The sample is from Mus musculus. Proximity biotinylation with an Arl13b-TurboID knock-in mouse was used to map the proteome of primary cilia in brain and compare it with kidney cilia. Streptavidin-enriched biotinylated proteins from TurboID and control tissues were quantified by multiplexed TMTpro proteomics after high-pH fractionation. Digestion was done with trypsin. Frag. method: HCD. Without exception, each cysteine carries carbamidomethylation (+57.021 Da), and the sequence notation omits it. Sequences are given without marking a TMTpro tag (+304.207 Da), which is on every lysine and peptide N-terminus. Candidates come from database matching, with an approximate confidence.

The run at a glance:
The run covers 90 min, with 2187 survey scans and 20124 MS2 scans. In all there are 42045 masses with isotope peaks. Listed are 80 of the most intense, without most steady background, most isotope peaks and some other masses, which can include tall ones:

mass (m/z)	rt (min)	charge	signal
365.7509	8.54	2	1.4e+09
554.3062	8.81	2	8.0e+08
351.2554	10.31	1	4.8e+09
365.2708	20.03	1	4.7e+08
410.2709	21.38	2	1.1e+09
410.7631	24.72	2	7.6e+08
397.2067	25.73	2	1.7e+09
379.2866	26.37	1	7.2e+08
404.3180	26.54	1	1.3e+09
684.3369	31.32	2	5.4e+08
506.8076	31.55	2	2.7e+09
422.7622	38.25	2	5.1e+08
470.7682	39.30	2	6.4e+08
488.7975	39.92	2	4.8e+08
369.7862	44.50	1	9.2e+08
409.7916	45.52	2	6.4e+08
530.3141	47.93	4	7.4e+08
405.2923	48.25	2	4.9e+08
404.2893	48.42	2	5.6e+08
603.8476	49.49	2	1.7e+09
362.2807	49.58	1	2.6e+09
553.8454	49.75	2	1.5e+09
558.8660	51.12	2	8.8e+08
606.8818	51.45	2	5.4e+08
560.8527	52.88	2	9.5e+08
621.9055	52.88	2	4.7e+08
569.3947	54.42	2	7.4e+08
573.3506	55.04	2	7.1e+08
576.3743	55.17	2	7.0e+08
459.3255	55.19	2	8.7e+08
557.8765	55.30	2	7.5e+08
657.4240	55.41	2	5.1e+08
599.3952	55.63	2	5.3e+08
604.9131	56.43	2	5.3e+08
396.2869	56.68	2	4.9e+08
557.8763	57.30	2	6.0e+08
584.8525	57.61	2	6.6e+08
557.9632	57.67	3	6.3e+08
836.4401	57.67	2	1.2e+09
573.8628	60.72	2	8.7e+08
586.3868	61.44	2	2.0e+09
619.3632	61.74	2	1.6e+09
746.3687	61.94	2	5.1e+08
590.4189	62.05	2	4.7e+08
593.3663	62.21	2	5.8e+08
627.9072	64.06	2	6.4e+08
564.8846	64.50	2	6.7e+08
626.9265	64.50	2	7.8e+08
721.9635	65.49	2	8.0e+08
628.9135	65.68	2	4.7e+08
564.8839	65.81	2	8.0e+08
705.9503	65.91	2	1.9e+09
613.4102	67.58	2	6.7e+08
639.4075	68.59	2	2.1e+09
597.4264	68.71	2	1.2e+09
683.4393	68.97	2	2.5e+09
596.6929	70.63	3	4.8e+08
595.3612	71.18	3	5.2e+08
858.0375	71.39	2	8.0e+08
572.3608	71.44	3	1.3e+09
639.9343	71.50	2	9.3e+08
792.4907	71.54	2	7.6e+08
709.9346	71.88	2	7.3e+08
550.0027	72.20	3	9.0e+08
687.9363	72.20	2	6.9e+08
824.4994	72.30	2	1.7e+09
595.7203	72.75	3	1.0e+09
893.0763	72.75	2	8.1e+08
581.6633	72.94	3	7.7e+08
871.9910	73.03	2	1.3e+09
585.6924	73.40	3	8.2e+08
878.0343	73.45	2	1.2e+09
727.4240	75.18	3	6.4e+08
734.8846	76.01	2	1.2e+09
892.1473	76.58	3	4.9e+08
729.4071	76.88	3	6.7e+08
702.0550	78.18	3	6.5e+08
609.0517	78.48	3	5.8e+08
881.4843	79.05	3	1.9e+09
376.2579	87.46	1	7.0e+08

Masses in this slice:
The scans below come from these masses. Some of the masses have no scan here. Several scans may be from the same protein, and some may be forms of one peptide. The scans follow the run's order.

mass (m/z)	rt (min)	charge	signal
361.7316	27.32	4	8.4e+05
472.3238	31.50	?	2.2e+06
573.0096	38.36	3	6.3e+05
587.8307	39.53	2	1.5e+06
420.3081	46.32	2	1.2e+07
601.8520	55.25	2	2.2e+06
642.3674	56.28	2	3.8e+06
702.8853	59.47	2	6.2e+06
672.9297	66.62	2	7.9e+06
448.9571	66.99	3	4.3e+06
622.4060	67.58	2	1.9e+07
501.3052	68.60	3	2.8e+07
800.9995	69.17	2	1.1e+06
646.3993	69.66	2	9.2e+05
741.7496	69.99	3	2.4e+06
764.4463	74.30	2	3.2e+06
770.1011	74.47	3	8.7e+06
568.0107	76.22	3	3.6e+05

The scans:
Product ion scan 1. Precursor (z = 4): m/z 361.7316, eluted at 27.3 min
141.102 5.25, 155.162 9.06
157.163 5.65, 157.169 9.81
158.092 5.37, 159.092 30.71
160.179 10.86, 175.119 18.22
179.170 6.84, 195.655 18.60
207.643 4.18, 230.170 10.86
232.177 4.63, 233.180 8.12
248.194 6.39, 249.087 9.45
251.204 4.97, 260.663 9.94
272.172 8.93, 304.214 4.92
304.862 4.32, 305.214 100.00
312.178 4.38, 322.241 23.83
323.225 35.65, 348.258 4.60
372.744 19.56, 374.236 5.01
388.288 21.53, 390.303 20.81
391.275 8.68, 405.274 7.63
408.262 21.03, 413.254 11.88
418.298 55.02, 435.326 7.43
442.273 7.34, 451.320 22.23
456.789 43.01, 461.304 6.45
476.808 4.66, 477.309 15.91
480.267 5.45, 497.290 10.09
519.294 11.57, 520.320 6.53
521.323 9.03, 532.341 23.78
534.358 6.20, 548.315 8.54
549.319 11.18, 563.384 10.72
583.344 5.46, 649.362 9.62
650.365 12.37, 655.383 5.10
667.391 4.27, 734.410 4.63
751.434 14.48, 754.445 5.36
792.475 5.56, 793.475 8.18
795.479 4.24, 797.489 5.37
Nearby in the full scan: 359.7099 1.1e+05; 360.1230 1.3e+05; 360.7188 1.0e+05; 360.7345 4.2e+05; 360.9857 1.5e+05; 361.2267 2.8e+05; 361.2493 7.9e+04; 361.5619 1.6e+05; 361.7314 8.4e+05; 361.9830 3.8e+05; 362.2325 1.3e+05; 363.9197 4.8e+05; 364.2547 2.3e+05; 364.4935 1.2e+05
Putative peptide: INPAHRK (secure)
Marked peaks: 451.32 y1, 304.21 y2(2+), 372.74 y3(2+), 408.26 y4(2+), 456.79 y5(2+), 304.86 y5(3+), 418.30 b1, 532.34 b2, 390.30 a1, 305.21 cleaved tag

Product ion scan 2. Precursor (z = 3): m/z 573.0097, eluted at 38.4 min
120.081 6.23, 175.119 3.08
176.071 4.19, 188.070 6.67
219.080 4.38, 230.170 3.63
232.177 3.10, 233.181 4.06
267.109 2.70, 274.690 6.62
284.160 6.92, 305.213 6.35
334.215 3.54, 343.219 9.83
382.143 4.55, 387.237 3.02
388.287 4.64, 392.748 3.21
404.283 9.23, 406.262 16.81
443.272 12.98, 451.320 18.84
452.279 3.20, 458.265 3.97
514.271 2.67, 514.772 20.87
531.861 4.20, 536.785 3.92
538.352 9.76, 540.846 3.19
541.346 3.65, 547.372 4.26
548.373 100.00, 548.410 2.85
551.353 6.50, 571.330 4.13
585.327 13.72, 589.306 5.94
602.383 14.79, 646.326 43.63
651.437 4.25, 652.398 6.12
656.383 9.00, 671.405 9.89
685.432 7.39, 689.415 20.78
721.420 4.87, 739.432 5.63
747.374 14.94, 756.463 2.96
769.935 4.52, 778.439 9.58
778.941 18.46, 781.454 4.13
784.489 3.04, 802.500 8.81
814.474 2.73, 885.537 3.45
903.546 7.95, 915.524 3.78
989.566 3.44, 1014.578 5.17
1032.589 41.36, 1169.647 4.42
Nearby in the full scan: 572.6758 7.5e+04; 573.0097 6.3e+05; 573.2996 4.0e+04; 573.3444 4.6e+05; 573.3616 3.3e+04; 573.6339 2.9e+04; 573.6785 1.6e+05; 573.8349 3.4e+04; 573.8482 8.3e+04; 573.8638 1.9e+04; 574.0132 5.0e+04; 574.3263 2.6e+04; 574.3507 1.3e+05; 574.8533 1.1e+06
Putative peptide: TPVSITEHPK (secure)
Marked peaks: 451.32 y1, 548.37 y2, 274.69 y2(2+), 685.43 y3, 343.22 y3(2+), 814.47 y4, 915.52 y5, 458.27 y5(2+), 656.38 y9(2+), 406.26 b1, 602.38 b3, 689.42 b4, 802.50 b5, 903.55 b6, 1032.59 b7, 1169.65 b8, 585.33 b8(2+), 671.41 b4-18, 784.49 b5-18, 885.54 b6-18, 1014.58 b7-18, 267.11 internal EH, 284.16 internal PVS, 305.21 cleaved tag

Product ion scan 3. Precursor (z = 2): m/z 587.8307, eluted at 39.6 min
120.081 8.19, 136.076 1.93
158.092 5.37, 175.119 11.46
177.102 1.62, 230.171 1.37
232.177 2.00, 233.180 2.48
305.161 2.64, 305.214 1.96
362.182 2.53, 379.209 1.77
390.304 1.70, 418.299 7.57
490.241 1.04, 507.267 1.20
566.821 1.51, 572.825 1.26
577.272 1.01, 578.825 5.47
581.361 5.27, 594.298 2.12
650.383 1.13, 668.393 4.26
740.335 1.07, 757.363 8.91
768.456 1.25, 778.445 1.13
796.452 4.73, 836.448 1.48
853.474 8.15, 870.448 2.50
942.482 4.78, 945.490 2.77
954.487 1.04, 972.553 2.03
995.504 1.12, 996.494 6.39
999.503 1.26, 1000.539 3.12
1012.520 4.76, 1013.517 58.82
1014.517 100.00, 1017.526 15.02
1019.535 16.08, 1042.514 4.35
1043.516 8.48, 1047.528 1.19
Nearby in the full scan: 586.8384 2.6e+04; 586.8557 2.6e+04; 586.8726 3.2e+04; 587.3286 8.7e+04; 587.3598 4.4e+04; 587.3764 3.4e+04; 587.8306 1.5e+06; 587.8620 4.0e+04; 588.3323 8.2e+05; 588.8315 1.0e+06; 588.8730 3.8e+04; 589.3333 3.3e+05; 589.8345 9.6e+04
Putative peptide: LYSQGFR (secure)
Marked peaks: 175.12 y1, 379.21 y3, 507.27 y4, 594.30 y5, 757.36 y6, 418.30 b1, 581.36 b2, 668.39 b3, 796.45 b4, 853.47 b5, 1000.54 b6, 158.09 y1-17, 305.16 y2-17, 362.18 y3-17, 490.24 y4-17, 577.27 y5-17, 740.34 y6-17, 650.38 b3-18, 778.45 b4-18, 836.45 b5-17, 390.30 a1, 768.46 a4, 972.55 a6, 578.83 precursor-18(2+), 120.08 Imm-F, 136.08 Imm-Y, 305.21 cleaved tag

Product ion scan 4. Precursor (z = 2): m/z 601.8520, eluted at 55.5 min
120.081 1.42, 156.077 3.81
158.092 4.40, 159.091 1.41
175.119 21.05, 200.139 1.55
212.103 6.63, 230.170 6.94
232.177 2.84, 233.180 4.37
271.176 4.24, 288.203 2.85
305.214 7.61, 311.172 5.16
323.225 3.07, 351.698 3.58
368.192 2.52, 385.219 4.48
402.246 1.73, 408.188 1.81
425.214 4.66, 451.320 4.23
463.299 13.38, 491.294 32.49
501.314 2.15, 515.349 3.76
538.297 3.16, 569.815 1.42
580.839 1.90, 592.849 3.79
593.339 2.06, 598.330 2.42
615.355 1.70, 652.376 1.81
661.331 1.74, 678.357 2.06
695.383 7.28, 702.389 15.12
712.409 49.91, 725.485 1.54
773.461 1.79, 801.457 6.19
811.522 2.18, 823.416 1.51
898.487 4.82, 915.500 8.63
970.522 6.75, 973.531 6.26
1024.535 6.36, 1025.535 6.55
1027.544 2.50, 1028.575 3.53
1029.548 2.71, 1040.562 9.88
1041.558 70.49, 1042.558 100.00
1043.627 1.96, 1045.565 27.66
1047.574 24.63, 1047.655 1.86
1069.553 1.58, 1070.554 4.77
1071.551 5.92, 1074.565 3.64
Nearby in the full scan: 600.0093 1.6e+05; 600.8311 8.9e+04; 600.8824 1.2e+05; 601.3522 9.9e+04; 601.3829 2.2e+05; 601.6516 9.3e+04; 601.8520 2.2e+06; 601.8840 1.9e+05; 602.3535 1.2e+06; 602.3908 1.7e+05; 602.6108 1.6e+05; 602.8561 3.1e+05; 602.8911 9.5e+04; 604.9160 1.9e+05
Putative peptide: WPNVNLR (secure)
Marked peaks: 175.12 y1, 288.20 y2, 402.25 y3, 501.31 y4, 615.36 y5, 712.41 y6, 491.29 b1, 702.39 b3, 801.46 b4, 915.50 b5, 1028.58 b6, 158.09 y1-17, 271.18 y2-17, 385.22 y3-17, 598.33 y5-17, 695.38 y6-17, 463.30 a1, 773.46 a4, 592.85 precursor-18(2+), 593.34 precursor-17(2+), 311.17 internal PNV, 425.21 internal PNVN, 538.30 internal PNVNL, 159.09 Imm-W, 305.21 cleaved tag

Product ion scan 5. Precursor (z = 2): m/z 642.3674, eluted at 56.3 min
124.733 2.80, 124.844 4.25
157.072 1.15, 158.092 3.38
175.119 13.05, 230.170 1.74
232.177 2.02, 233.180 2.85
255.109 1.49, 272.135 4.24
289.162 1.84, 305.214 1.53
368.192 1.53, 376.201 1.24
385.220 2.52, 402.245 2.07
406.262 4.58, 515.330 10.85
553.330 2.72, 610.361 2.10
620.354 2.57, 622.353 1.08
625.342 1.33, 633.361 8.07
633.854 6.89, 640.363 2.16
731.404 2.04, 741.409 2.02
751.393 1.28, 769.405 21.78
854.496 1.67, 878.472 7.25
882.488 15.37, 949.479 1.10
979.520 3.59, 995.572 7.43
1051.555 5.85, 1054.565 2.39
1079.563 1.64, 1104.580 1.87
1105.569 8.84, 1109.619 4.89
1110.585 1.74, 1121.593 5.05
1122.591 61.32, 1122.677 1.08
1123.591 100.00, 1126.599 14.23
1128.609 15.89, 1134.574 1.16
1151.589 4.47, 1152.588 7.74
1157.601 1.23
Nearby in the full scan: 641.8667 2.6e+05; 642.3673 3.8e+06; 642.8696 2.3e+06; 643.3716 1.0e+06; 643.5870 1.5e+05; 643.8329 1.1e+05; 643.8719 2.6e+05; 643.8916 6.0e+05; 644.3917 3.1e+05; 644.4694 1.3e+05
Putative peptide: TFSEILNR (secure)
Marked peaks: 175.12 y1, 289.16 y2, 402.25 y3, 515.33 y4, 731.40 y6, 878.47 y7, 406.26 b1, 553.33 b2, 640.36 b3, 769.41 b4, 882.49 b5, 995.57 b6, 1109.62 b7, 158.09 y1-17, 272.14 y2-17, 385.22 y3-17, 622.35 b3-18, 751.39 b4-18, 741.41 a4, 854.50 a5, 633.36 precursor-18(2+), 633.85 precursor-17(2+), 305.21 cleaved tag

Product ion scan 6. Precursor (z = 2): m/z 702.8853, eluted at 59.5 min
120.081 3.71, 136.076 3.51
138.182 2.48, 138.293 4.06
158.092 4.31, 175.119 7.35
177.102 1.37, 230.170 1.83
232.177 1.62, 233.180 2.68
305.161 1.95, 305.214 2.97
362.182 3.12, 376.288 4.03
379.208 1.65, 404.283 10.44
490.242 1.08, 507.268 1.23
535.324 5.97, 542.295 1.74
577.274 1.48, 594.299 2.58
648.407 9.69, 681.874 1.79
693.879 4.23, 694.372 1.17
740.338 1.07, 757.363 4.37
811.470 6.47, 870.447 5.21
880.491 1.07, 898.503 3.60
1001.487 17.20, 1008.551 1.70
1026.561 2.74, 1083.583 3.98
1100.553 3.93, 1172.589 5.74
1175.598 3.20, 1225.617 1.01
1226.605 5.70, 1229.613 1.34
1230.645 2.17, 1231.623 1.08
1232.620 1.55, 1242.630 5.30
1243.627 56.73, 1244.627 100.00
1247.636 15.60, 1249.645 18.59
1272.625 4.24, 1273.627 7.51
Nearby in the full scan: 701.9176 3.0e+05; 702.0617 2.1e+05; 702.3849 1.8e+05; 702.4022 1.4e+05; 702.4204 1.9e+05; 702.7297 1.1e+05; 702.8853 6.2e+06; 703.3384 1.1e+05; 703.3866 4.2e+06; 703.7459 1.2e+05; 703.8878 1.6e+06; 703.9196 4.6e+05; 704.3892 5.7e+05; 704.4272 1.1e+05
Compared with scan 3, the neutral mass is about 230.11 Da heavier. Shared peaks include that scan's y1, y3, y4, y5 and y6. Shifted by that mass: scan 3's b1 to 648.41 (b3 here), b2 to 811.47 (b4 here), b3 to 898.50 (b5 here), b4 to 1026.56 (b6 here), b5 to 1083.58 (b7 here).
Putative peptide: VMLYSQGFR (secure)
Marked peaks: 175.12 y1, 379.21 y3, 507.27 y4, 594.30 y5, 757.36 y6, 870.45 y7, 1001.49 y8, 404.28 b1, 535.32 b2, 648.41 b3, 811.47 b4, 898.50 b5, 1026.56 b6, 1083.58 b7, 1230.65 b8, 158.09 y1-17, 305.16 y2-17, 362.18 y3-17, 490.24 y4-17, 577.27 y5-17, 740.34 y6-17, 880.49 b5-18, 1008.55 b6-18, 376.29 a1, 693.88 precursor-18(2+), 694.37 precursor-17(2+), 120.08 Imm-F, 136.08 Imm-Y, 305.21 cleaved tag

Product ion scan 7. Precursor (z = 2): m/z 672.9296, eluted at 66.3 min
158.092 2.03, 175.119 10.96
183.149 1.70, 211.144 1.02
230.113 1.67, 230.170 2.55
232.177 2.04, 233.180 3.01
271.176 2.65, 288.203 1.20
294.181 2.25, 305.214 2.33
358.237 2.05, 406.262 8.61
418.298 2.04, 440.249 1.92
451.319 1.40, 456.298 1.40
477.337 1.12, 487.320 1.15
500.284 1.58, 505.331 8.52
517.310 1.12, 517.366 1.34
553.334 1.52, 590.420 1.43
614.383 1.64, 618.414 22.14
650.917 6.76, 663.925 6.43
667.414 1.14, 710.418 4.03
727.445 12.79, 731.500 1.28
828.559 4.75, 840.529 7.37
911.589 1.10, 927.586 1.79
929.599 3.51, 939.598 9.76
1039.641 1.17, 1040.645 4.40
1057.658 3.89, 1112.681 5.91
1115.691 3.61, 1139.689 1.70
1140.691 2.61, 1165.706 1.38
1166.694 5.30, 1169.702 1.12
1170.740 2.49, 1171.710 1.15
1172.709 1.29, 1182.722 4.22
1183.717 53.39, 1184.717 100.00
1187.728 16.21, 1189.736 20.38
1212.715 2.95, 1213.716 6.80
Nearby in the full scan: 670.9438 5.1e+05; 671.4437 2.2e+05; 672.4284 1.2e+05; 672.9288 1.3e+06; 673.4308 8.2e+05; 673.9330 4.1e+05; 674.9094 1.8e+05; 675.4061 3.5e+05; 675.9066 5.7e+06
Putative peptide: TVLPLTQLR (secure)
Marked peaks: 175.12 y1, 288.20 y2, 517.31 y4, 727.45 y6, 840.53 y7, 939.60 y8, 406.26 b1, 505.33 b2, 618.41 b3, 828.56 b5, 929.60 b6, 1057.66 b7, 1170.74 b8, 158.09 y1-17, 271.18 y2-17, 500.28 y4-17, 710.42 y6-17, 487.32 b2-18, 911.59 b6-18, 1039.64 b7-18, 477.34 a2, 590.42 a3, 663.93 precursor-18(2+), 440.25 internal PLTQ, 553.33 internal PLTQL, 305.21 cleaved tag

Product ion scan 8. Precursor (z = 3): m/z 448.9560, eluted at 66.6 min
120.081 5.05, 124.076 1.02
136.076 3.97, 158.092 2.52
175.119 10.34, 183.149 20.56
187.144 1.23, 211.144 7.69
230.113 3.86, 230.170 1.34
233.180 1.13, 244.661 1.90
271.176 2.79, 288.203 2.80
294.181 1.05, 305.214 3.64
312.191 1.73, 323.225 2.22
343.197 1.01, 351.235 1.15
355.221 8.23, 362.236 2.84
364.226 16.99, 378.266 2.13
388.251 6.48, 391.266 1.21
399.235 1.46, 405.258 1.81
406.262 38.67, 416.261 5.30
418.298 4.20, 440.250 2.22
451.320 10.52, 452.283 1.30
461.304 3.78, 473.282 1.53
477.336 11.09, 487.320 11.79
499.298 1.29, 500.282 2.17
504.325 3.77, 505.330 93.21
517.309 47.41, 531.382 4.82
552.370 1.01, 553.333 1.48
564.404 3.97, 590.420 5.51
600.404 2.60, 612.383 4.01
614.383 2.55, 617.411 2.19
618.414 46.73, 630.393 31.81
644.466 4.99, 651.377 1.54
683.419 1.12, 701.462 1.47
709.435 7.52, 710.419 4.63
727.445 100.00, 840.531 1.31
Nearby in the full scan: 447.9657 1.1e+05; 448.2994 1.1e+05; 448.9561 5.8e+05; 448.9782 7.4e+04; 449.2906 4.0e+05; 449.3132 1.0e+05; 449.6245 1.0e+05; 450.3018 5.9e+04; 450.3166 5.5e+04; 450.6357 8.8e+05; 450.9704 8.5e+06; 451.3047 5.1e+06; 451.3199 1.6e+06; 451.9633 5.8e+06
The same neutral mass as scan 7, at another charge and at about the same time. Recurring here: scan 7's b1, b2, b3, y1, y2, y4, y6 and y7.
Putative peptide: TVLPLTQLR (secure)
Marked peaks: 175.12 y1, 288.20 y2, 416.26 y3, 517.31 y4, 630.39 y5, 727.45 y6, 364.23 y6(2+), 840.53 y7, 406.26 b1, 505.33 b2, 618.41 b3, 158.09 y1-17, 271.18 y2-17, 399.24 y3-17, 499.30 y4-18, 500.28 y4-17, 612.38 y5-18, 709.44 y6-18, 710.42 y6-17, 355.22 y6-18(2+), 487.32 b2-18, 600.40 b3-18, 378.27 a1, 477.34 a2, 590.42 a3, 183.15 internal LP-28, 211.14 internal LP, 230.11 internal TQ, 294.18 internal PLT-18, 312.19 internal PLT, 343.20 internal LTQ, 440.25 internal PLTQ, 553.33 internal PLTQL, 305.21 cleaved tag

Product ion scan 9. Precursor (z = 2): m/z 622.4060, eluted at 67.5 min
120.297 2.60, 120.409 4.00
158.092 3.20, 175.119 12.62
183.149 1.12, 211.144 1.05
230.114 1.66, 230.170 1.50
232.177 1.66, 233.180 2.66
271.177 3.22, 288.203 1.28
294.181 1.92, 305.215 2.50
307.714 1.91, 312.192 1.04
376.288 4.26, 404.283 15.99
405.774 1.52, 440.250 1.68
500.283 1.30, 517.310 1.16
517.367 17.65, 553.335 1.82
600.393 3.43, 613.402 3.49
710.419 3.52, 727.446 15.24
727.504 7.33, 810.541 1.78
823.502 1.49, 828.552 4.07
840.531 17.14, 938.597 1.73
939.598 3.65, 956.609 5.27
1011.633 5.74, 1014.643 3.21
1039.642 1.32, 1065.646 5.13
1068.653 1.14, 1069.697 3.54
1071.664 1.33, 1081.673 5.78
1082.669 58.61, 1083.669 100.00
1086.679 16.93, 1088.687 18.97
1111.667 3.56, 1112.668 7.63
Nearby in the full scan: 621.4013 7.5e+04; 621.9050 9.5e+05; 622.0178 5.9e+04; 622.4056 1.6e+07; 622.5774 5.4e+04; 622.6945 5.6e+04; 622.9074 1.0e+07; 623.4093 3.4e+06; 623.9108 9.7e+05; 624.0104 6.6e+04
Relative to scan 7, this peptide measures about 101.05 Da lighter. The peaks in common include scan 7's y1, y2, y4, y6 and y7. Shifted by that mass: that scan's b2 to 404.28 (b1 here), b3 to 517.37 (b2 here), b5 to 727.50 (b4 here), b6 to 828.55 (b5 here), b7 to 956.61 (b6 here).
Putative peptide: VLPLTQLR (secure)
Marked peaks: 175.12 y1, 288.20 y2, 517.31 y4, 727.45 y6, 840.53 y7, 404.28 b1, 517.37 b2, 727.50 b4, 828.55 b5, 956.61 b6, 1069.70 b7, 158.09 y1-17, 271.18 y2-17, 500.28 y4-17, 710.42 y6-17, 823.50 y7-17, 810.54 b5-18, 938.60 b6-18, 376.29 a1, 613.40 precursor-18(2+), 294.18 internal PLT-18, 312.19 internal PLT, 440.25 internal PLTQ, 553.34 internal PLTQL, 305.22 cleaved tag

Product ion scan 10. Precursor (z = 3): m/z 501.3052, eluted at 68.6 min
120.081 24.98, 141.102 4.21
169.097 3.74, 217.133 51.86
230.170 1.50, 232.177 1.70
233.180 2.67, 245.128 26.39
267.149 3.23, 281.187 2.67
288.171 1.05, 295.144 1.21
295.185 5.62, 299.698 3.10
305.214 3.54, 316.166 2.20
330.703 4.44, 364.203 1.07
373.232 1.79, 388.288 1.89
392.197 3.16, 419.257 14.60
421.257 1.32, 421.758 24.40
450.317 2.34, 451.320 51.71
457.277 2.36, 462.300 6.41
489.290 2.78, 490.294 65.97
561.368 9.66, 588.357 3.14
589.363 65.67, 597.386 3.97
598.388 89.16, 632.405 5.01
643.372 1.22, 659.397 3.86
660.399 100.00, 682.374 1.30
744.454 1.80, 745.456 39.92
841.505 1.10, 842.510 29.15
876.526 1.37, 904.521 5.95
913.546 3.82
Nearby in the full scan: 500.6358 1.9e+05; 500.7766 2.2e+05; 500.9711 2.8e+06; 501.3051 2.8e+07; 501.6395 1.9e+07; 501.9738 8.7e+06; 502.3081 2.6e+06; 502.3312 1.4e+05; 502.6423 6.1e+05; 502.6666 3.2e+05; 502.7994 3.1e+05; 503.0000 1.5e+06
Putative peptide: NAVAPFFK (secure)
Marked peaks: 451.32 y1, 598.39 y2, 299.70 y2(2+), 745.46 y3, 373.23 y3(2+), 842.51 y4, 421.76 y4(2+), 913.55 y5, 457.28 y5(2+), 419.26 b1, 490.29 b2, 589.36 b3, 660.40 b4, 904.52 b6, 643.37 b4-17, 462.30 a2, 561.37 a3, 632.41 a4, 876.53 a6, 141.10 internal AP-28, 169.10 internal AP, 217.13 internal PF-28, 245.13 internal PF, 267.15 internal FF-28, 295.14 internal FF, 316.17 internal APF, 392.20 internal PFF, 120.08 Imm-F, 305.21 cleaved tag

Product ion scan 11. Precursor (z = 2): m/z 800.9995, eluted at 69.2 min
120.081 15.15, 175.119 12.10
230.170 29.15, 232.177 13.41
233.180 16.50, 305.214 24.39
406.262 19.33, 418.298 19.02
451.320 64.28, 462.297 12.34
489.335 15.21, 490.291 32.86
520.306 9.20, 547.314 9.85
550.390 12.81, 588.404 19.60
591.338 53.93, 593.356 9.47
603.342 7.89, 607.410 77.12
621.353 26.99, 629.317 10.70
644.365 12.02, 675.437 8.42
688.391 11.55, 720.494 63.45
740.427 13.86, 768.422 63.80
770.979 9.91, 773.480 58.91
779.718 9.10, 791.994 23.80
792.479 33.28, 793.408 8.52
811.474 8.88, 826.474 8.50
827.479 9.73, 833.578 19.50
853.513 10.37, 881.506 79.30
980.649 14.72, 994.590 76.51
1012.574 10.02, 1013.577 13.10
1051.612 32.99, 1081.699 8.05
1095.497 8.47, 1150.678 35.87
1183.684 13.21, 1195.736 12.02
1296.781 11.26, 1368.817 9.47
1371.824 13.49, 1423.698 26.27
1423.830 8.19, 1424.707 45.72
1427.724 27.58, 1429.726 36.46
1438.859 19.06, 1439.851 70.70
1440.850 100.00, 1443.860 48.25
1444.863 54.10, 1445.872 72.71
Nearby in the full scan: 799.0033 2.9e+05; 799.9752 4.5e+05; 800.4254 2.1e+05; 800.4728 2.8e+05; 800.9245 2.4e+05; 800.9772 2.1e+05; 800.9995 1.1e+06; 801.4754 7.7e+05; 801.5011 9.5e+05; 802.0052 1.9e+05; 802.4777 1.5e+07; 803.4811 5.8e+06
Putative peptide: TNTFIIGVK (secure)
Marked peaks: 451.32 y1, 550.39 y2, 607.41 y3, 720.49 y4, 833.58 y5, 980.65 y6, 1081.70 y7, 1195.74 y8, 406.26 b1, 520.31 b2, 621.35 b3, 768.42 b4, 881.51 b5, 994.59 b6, 1051.61 b7, 1150.68 b8, 603.34 b3-18, 593.36 a3, 740.43 a4, 853.51 a5, 791.99 precursor-18(2+), 792.48 precursor-17(2+), 120.08 Imm-F, 305.21 cleaved tag

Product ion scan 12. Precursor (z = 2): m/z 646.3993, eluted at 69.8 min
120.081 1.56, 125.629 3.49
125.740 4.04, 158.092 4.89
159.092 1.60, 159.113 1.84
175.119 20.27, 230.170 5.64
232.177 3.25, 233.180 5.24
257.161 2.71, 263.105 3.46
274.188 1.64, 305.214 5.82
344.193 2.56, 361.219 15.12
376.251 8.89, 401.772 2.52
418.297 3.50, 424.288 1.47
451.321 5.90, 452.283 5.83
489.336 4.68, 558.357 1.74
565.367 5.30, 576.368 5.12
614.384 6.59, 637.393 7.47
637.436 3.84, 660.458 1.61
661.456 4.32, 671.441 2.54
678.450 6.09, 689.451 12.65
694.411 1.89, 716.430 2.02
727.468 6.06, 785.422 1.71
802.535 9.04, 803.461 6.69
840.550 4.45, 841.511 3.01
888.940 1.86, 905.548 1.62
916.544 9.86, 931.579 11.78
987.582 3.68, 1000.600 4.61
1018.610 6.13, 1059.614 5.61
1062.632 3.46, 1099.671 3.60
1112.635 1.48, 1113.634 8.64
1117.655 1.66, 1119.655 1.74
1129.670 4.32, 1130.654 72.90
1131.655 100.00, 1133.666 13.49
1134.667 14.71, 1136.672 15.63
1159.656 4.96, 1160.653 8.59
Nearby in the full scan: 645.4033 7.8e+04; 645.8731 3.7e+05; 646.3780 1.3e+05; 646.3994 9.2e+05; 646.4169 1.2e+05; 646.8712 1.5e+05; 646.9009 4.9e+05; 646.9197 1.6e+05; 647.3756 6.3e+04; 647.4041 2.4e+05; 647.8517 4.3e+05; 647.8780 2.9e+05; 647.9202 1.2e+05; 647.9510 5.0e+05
Putative peptide: AISLIESVR (secure)
Marked peaks: 175.12 y1, 274.19 y2, 361.22 y3, 716.43 y6, 803.46 y7, 916.54 y8, 376.25 b1, 489.34 b2, 576.37 b3, 689.45 b4, 802.54 b5, 931.58 b6, 1018.61 b7, 158.09 y1-17, 257.16 y2-17, 344.19 y3-17, 558.36 b3-18, 671.44 b4-18, 1000.60 b7-18, 1099.67 b8-18, 661.46 a4, 637.39 precursor-18(2+), 305.21 cleaved tag

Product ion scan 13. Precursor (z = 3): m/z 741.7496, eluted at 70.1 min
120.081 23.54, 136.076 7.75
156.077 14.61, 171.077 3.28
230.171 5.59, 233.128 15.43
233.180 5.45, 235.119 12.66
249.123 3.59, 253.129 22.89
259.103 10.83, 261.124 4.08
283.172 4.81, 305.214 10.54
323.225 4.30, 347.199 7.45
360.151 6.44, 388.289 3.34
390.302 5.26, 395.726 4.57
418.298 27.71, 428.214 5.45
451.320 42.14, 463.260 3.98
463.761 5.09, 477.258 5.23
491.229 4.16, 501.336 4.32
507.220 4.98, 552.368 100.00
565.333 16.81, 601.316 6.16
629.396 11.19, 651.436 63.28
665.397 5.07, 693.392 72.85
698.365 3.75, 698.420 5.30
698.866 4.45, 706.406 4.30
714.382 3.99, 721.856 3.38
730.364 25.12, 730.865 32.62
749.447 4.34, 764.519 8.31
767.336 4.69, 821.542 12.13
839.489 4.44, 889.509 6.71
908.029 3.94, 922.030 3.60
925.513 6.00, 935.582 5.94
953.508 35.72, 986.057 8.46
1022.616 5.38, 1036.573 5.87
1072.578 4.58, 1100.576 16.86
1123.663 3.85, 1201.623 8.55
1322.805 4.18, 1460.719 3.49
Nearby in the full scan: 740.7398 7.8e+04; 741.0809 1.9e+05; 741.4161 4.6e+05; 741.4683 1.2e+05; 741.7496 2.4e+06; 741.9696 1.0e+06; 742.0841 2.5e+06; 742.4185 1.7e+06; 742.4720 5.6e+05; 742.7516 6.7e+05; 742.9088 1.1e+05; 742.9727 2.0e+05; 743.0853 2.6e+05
Putative peptide: IM(+15.99)QPYFTSNGLVTK (secure)
Marked peaks: 451.32 y1, 552.37 y2, 651.44 y3, 764.52 y4, 821.54 y5, 935.58 y6, 1022.62 y7, 1123.66 y8, 418.30 b1, 565.33 b2, 693.39 b3, 953.51 b5, 1100.58 b6, 1201.62 b7, 501.34 b2-64, 629.40 b3-64, 889.51 b5-64, 1036.57 b6-64, 390.30 a1, 665.40 a3, 925.51 a5, 1072.58 a6, 233.13 internal PY-28, 249.12 internal FT, 259.10 internal SNG, 261.12 internal PY, 360.15 internal TSNG, 120.08 Imm-F, 136.08 Imm-Y, 305.21 cleaved tag

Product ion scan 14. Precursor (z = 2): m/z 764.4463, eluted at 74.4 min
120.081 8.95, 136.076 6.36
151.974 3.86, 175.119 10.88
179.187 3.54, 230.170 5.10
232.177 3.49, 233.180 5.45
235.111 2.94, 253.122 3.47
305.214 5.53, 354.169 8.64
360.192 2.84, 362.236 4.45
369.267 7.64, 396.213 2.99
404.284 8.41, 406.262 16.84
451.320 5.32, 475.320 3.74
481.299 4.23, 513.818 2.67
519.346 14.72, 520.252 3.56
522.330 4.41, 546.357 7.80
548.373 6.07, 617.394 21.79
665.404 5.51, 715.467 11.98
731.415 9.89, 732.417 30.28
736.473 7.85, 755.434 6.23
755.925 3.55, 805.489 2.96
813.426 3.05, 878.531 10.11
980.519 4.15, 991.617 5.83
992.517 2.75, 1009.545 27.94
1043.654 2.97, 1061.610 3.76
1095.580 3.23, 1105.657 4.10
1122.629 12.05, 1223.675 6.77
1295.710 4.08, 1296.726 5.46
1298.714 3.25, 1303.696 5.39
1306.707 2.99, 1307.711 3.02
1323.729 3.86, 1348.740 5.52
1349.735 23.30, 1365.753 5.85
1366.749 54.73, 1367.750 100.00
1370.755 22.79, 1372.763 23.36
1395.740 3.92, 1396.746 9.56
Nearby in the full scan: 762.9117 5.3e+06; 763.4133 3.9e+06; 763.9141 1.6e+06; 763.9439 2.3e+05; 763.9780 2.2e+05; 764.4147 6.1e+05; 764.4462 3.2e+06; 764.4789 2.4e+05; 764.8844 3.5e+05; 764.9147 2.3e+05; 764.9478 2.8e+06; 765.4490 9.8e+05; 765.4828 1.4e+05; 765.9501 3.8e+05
Putative peptide: TLPVYLNFTR (secure)
Marked peaks: 175.12 y1, 813.43 y6, 1009.55 y8, 1122.63 y9, 406.26 b1, 519.35 b2, 715.47 b4, 878.53 b5, 991.62 b6, 1105.66 b7, 520.25 y4-17, 992.52 y8-17, 755.43 precursor-18(2+), 360.19 internal PVY, 120.08 Imm-F, 136.08 Imm-Y, 305.21 cleaved tag

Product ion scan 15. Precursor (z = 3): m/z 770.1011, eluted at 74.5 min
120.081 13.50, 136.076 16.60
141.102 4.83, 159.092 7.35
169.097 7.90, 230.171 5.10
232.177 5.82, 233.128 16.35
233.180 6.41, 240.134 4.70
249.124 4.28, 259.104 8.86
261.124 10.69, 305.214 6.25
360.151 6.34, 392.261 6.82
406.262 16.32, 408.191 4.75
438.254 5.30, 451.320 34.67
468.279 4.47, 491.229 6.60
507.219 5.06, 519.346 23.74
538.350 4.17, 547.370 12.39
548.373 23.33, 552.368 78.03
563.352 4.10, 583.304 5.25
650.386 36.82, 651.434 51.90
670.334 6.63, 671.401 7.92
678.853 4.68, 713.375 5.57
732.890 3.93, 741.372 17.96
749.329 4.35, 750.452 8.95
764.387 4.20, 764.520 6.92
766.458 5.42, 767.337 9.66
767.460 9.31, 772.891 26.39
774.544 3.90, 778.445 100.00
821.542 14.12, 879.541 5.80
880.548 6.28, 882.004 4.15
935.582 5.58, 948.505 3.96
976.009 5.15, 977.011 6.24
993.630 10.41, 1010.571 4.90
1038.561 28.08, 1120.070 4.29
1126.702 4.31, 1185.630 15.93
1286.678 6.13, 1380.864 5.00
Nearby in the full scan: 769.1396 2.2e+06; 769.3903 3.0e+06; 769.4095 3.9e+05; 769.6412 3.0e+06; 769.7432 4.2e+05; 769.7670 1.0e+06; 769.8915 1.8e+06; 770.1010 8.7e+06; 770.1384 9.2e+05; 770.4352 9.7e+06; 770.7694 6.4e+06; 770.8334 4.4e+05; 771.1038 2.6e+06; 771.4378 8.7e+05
Compared with scan 13, the neutral mass is about 85.05 Da heavier. Shared peaks include that scan's y1, y2, y3, y4, y5 and y6. Shifted by that mass: scan 13's b2 to 650.39 (b3 here), b3 to 778.45 (b4 here), b5 to 1038.56 (b6 here), b6 to 1185.63 (b7 here), b7 to 1286.68 (b8 here).
Putative peptide: TIMQPYFTSNGLVTK (secure)
Marked peaks: 451.32 y1, 552.37 y2, 651.43 y3, 764.52 y4, 821.54 y5, 935.58 y6, 406.26 b1, 519.35 b2, 650.39 b3, 778.45 b4, 1038.56 b6, 1185.63 b7, 1286.68 b8, 750.45 a4, 1010.57 a6, 233.13 internal PY-28, 249.12 internal FT, 259.10 internal SNG, 261.12 internal PY, 360.15 internal TSNG, 408.19 internal PYF, 120.08 Imm-F, 136.08 Imm-Y, 305.21 cleaved tag

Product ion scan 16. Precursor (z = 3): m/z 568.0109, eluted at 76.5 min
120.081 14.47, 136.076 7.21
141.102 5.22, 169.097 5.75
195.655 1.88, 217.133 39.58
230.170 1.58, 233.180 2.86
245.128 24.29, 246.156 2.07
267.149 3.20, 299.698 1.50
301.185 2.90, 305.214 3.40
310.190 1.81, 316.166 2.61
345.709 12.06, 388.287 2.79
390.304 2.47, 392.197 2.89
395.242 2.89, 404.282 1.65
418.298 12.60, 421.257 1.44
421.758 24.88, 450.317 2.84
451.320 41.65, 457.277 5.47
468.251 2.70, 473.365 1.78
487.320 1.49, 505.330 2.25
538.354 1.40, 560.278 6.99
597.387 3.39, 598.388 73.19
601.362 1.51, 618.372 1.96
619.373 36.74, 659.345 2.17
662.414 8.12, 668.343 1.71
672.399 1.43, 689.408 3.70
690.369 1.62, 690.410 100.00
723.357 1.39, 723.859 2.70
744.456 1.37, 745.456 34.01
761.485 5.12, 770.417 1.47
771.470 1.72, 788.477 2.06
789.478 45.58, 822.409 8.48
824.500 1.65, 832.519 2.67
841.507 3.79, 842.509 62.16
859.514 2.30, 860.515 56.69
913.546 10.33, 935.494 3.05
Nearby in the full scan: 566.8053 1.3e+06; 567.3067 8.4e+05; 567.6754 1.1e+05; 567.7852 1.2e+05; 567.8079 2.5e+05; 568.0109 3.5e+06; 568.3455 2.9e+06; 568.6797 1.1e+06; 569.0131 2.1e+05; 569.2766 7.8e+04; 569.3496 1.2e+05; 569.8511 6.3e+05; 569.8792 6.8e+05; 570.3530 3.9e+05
Relative to scan 10, the neutral mass is about 200.12 Da heavier. The peaks in common include that scan's y1, y2, y2(2+), y3, y4, y4(2+), y5 and y5(2+). Moved by the same mass: that scan's b1 to 619.37 (b3 here), b2 to 690.41 (b4 here), b3 to 789.48 (b5 here), b4 to 860.52 (b6 here).
Putative peptide: ISNAVAPFFK (secure)
Marked peaks: 451.32 y1, 598.39 y2, 299.70 y2(2+), 745.46 y3, 842.51 y4, 421.76 y4(2+), 913.55 y5, 457.28 y5(2+), 418.30 b1, 505.33 b2, 619.37 b3, 690.41 b4, 789.48 b5, 860.52 b6, 824.50 y4-18, 487.32 b2-18, 601.36 b3-18, 672.40 b4-18, 771.47 b5-18, 390.30 a1, 662.41 a4, 761.49 a5, 832.52 a6, 141.10 internal AP-28, 169.10 internal AP, 217.13 internal PF-28, 245.13 internal PF, 316.17 internal APF, 392.20 internal PFF, 120.08 Imm-F, 305.21 cleaved tag

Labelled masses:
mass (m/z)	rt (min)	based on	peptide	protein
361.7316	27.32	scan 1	INPAHRK	Dync1h1
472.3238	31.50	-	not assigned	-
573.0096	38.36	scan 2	TPVSITEHPK	Dync1h1
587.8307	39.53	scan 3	LYSQGFR	Dync1h1
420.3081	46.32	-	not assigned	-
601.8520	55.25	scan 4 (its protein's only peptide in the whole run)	WPNVNLR	Rictor (rests on one peptide)
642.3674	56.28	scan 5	TFSEILNR	Dync1h1
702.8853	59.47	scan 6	VMLYSQGFR	Dync1h1
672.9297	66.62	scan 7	TVLPLTQLR	Dync1h1
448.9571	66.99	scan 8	TVLPLTQLR	Dync1h1
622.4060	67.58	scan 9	VLPLTQLR	Dync1h1
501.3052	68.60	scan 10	NAVAPFFK	Dync1h1
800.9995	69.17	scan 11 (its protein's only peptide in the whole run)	TNTFIIGVK	Ggt7 (rests on one peptide)
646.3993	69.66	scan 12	AISLIESVR	Dync1h1
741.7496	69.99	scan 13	IM(+15.99)QPYFTSNGLVTK	Dync1h1
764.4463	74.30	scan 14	TLPVYLNFTR	Dync1h1
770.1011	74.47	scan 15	TIMQPYFTSNGLVTK	Dync1h1
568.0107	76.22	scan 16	ISNAVAPFFK	Dync1h1

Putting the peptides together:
- Scans 1, 2, 3, 5, 6, 7, 8, 9, 10, 12, 13, 14, 15 and 16: 13 peptides of Cytoplasmic dynein 1 heavy chain 1 (Dync1h1, Q9JHU4). These scans cover residues 151-160, 450-456, 776-784, 871-878, 1686-1695, 2050-2058, 2419-2433, 4581-4589 and 4604-4613 of its 4644 residues.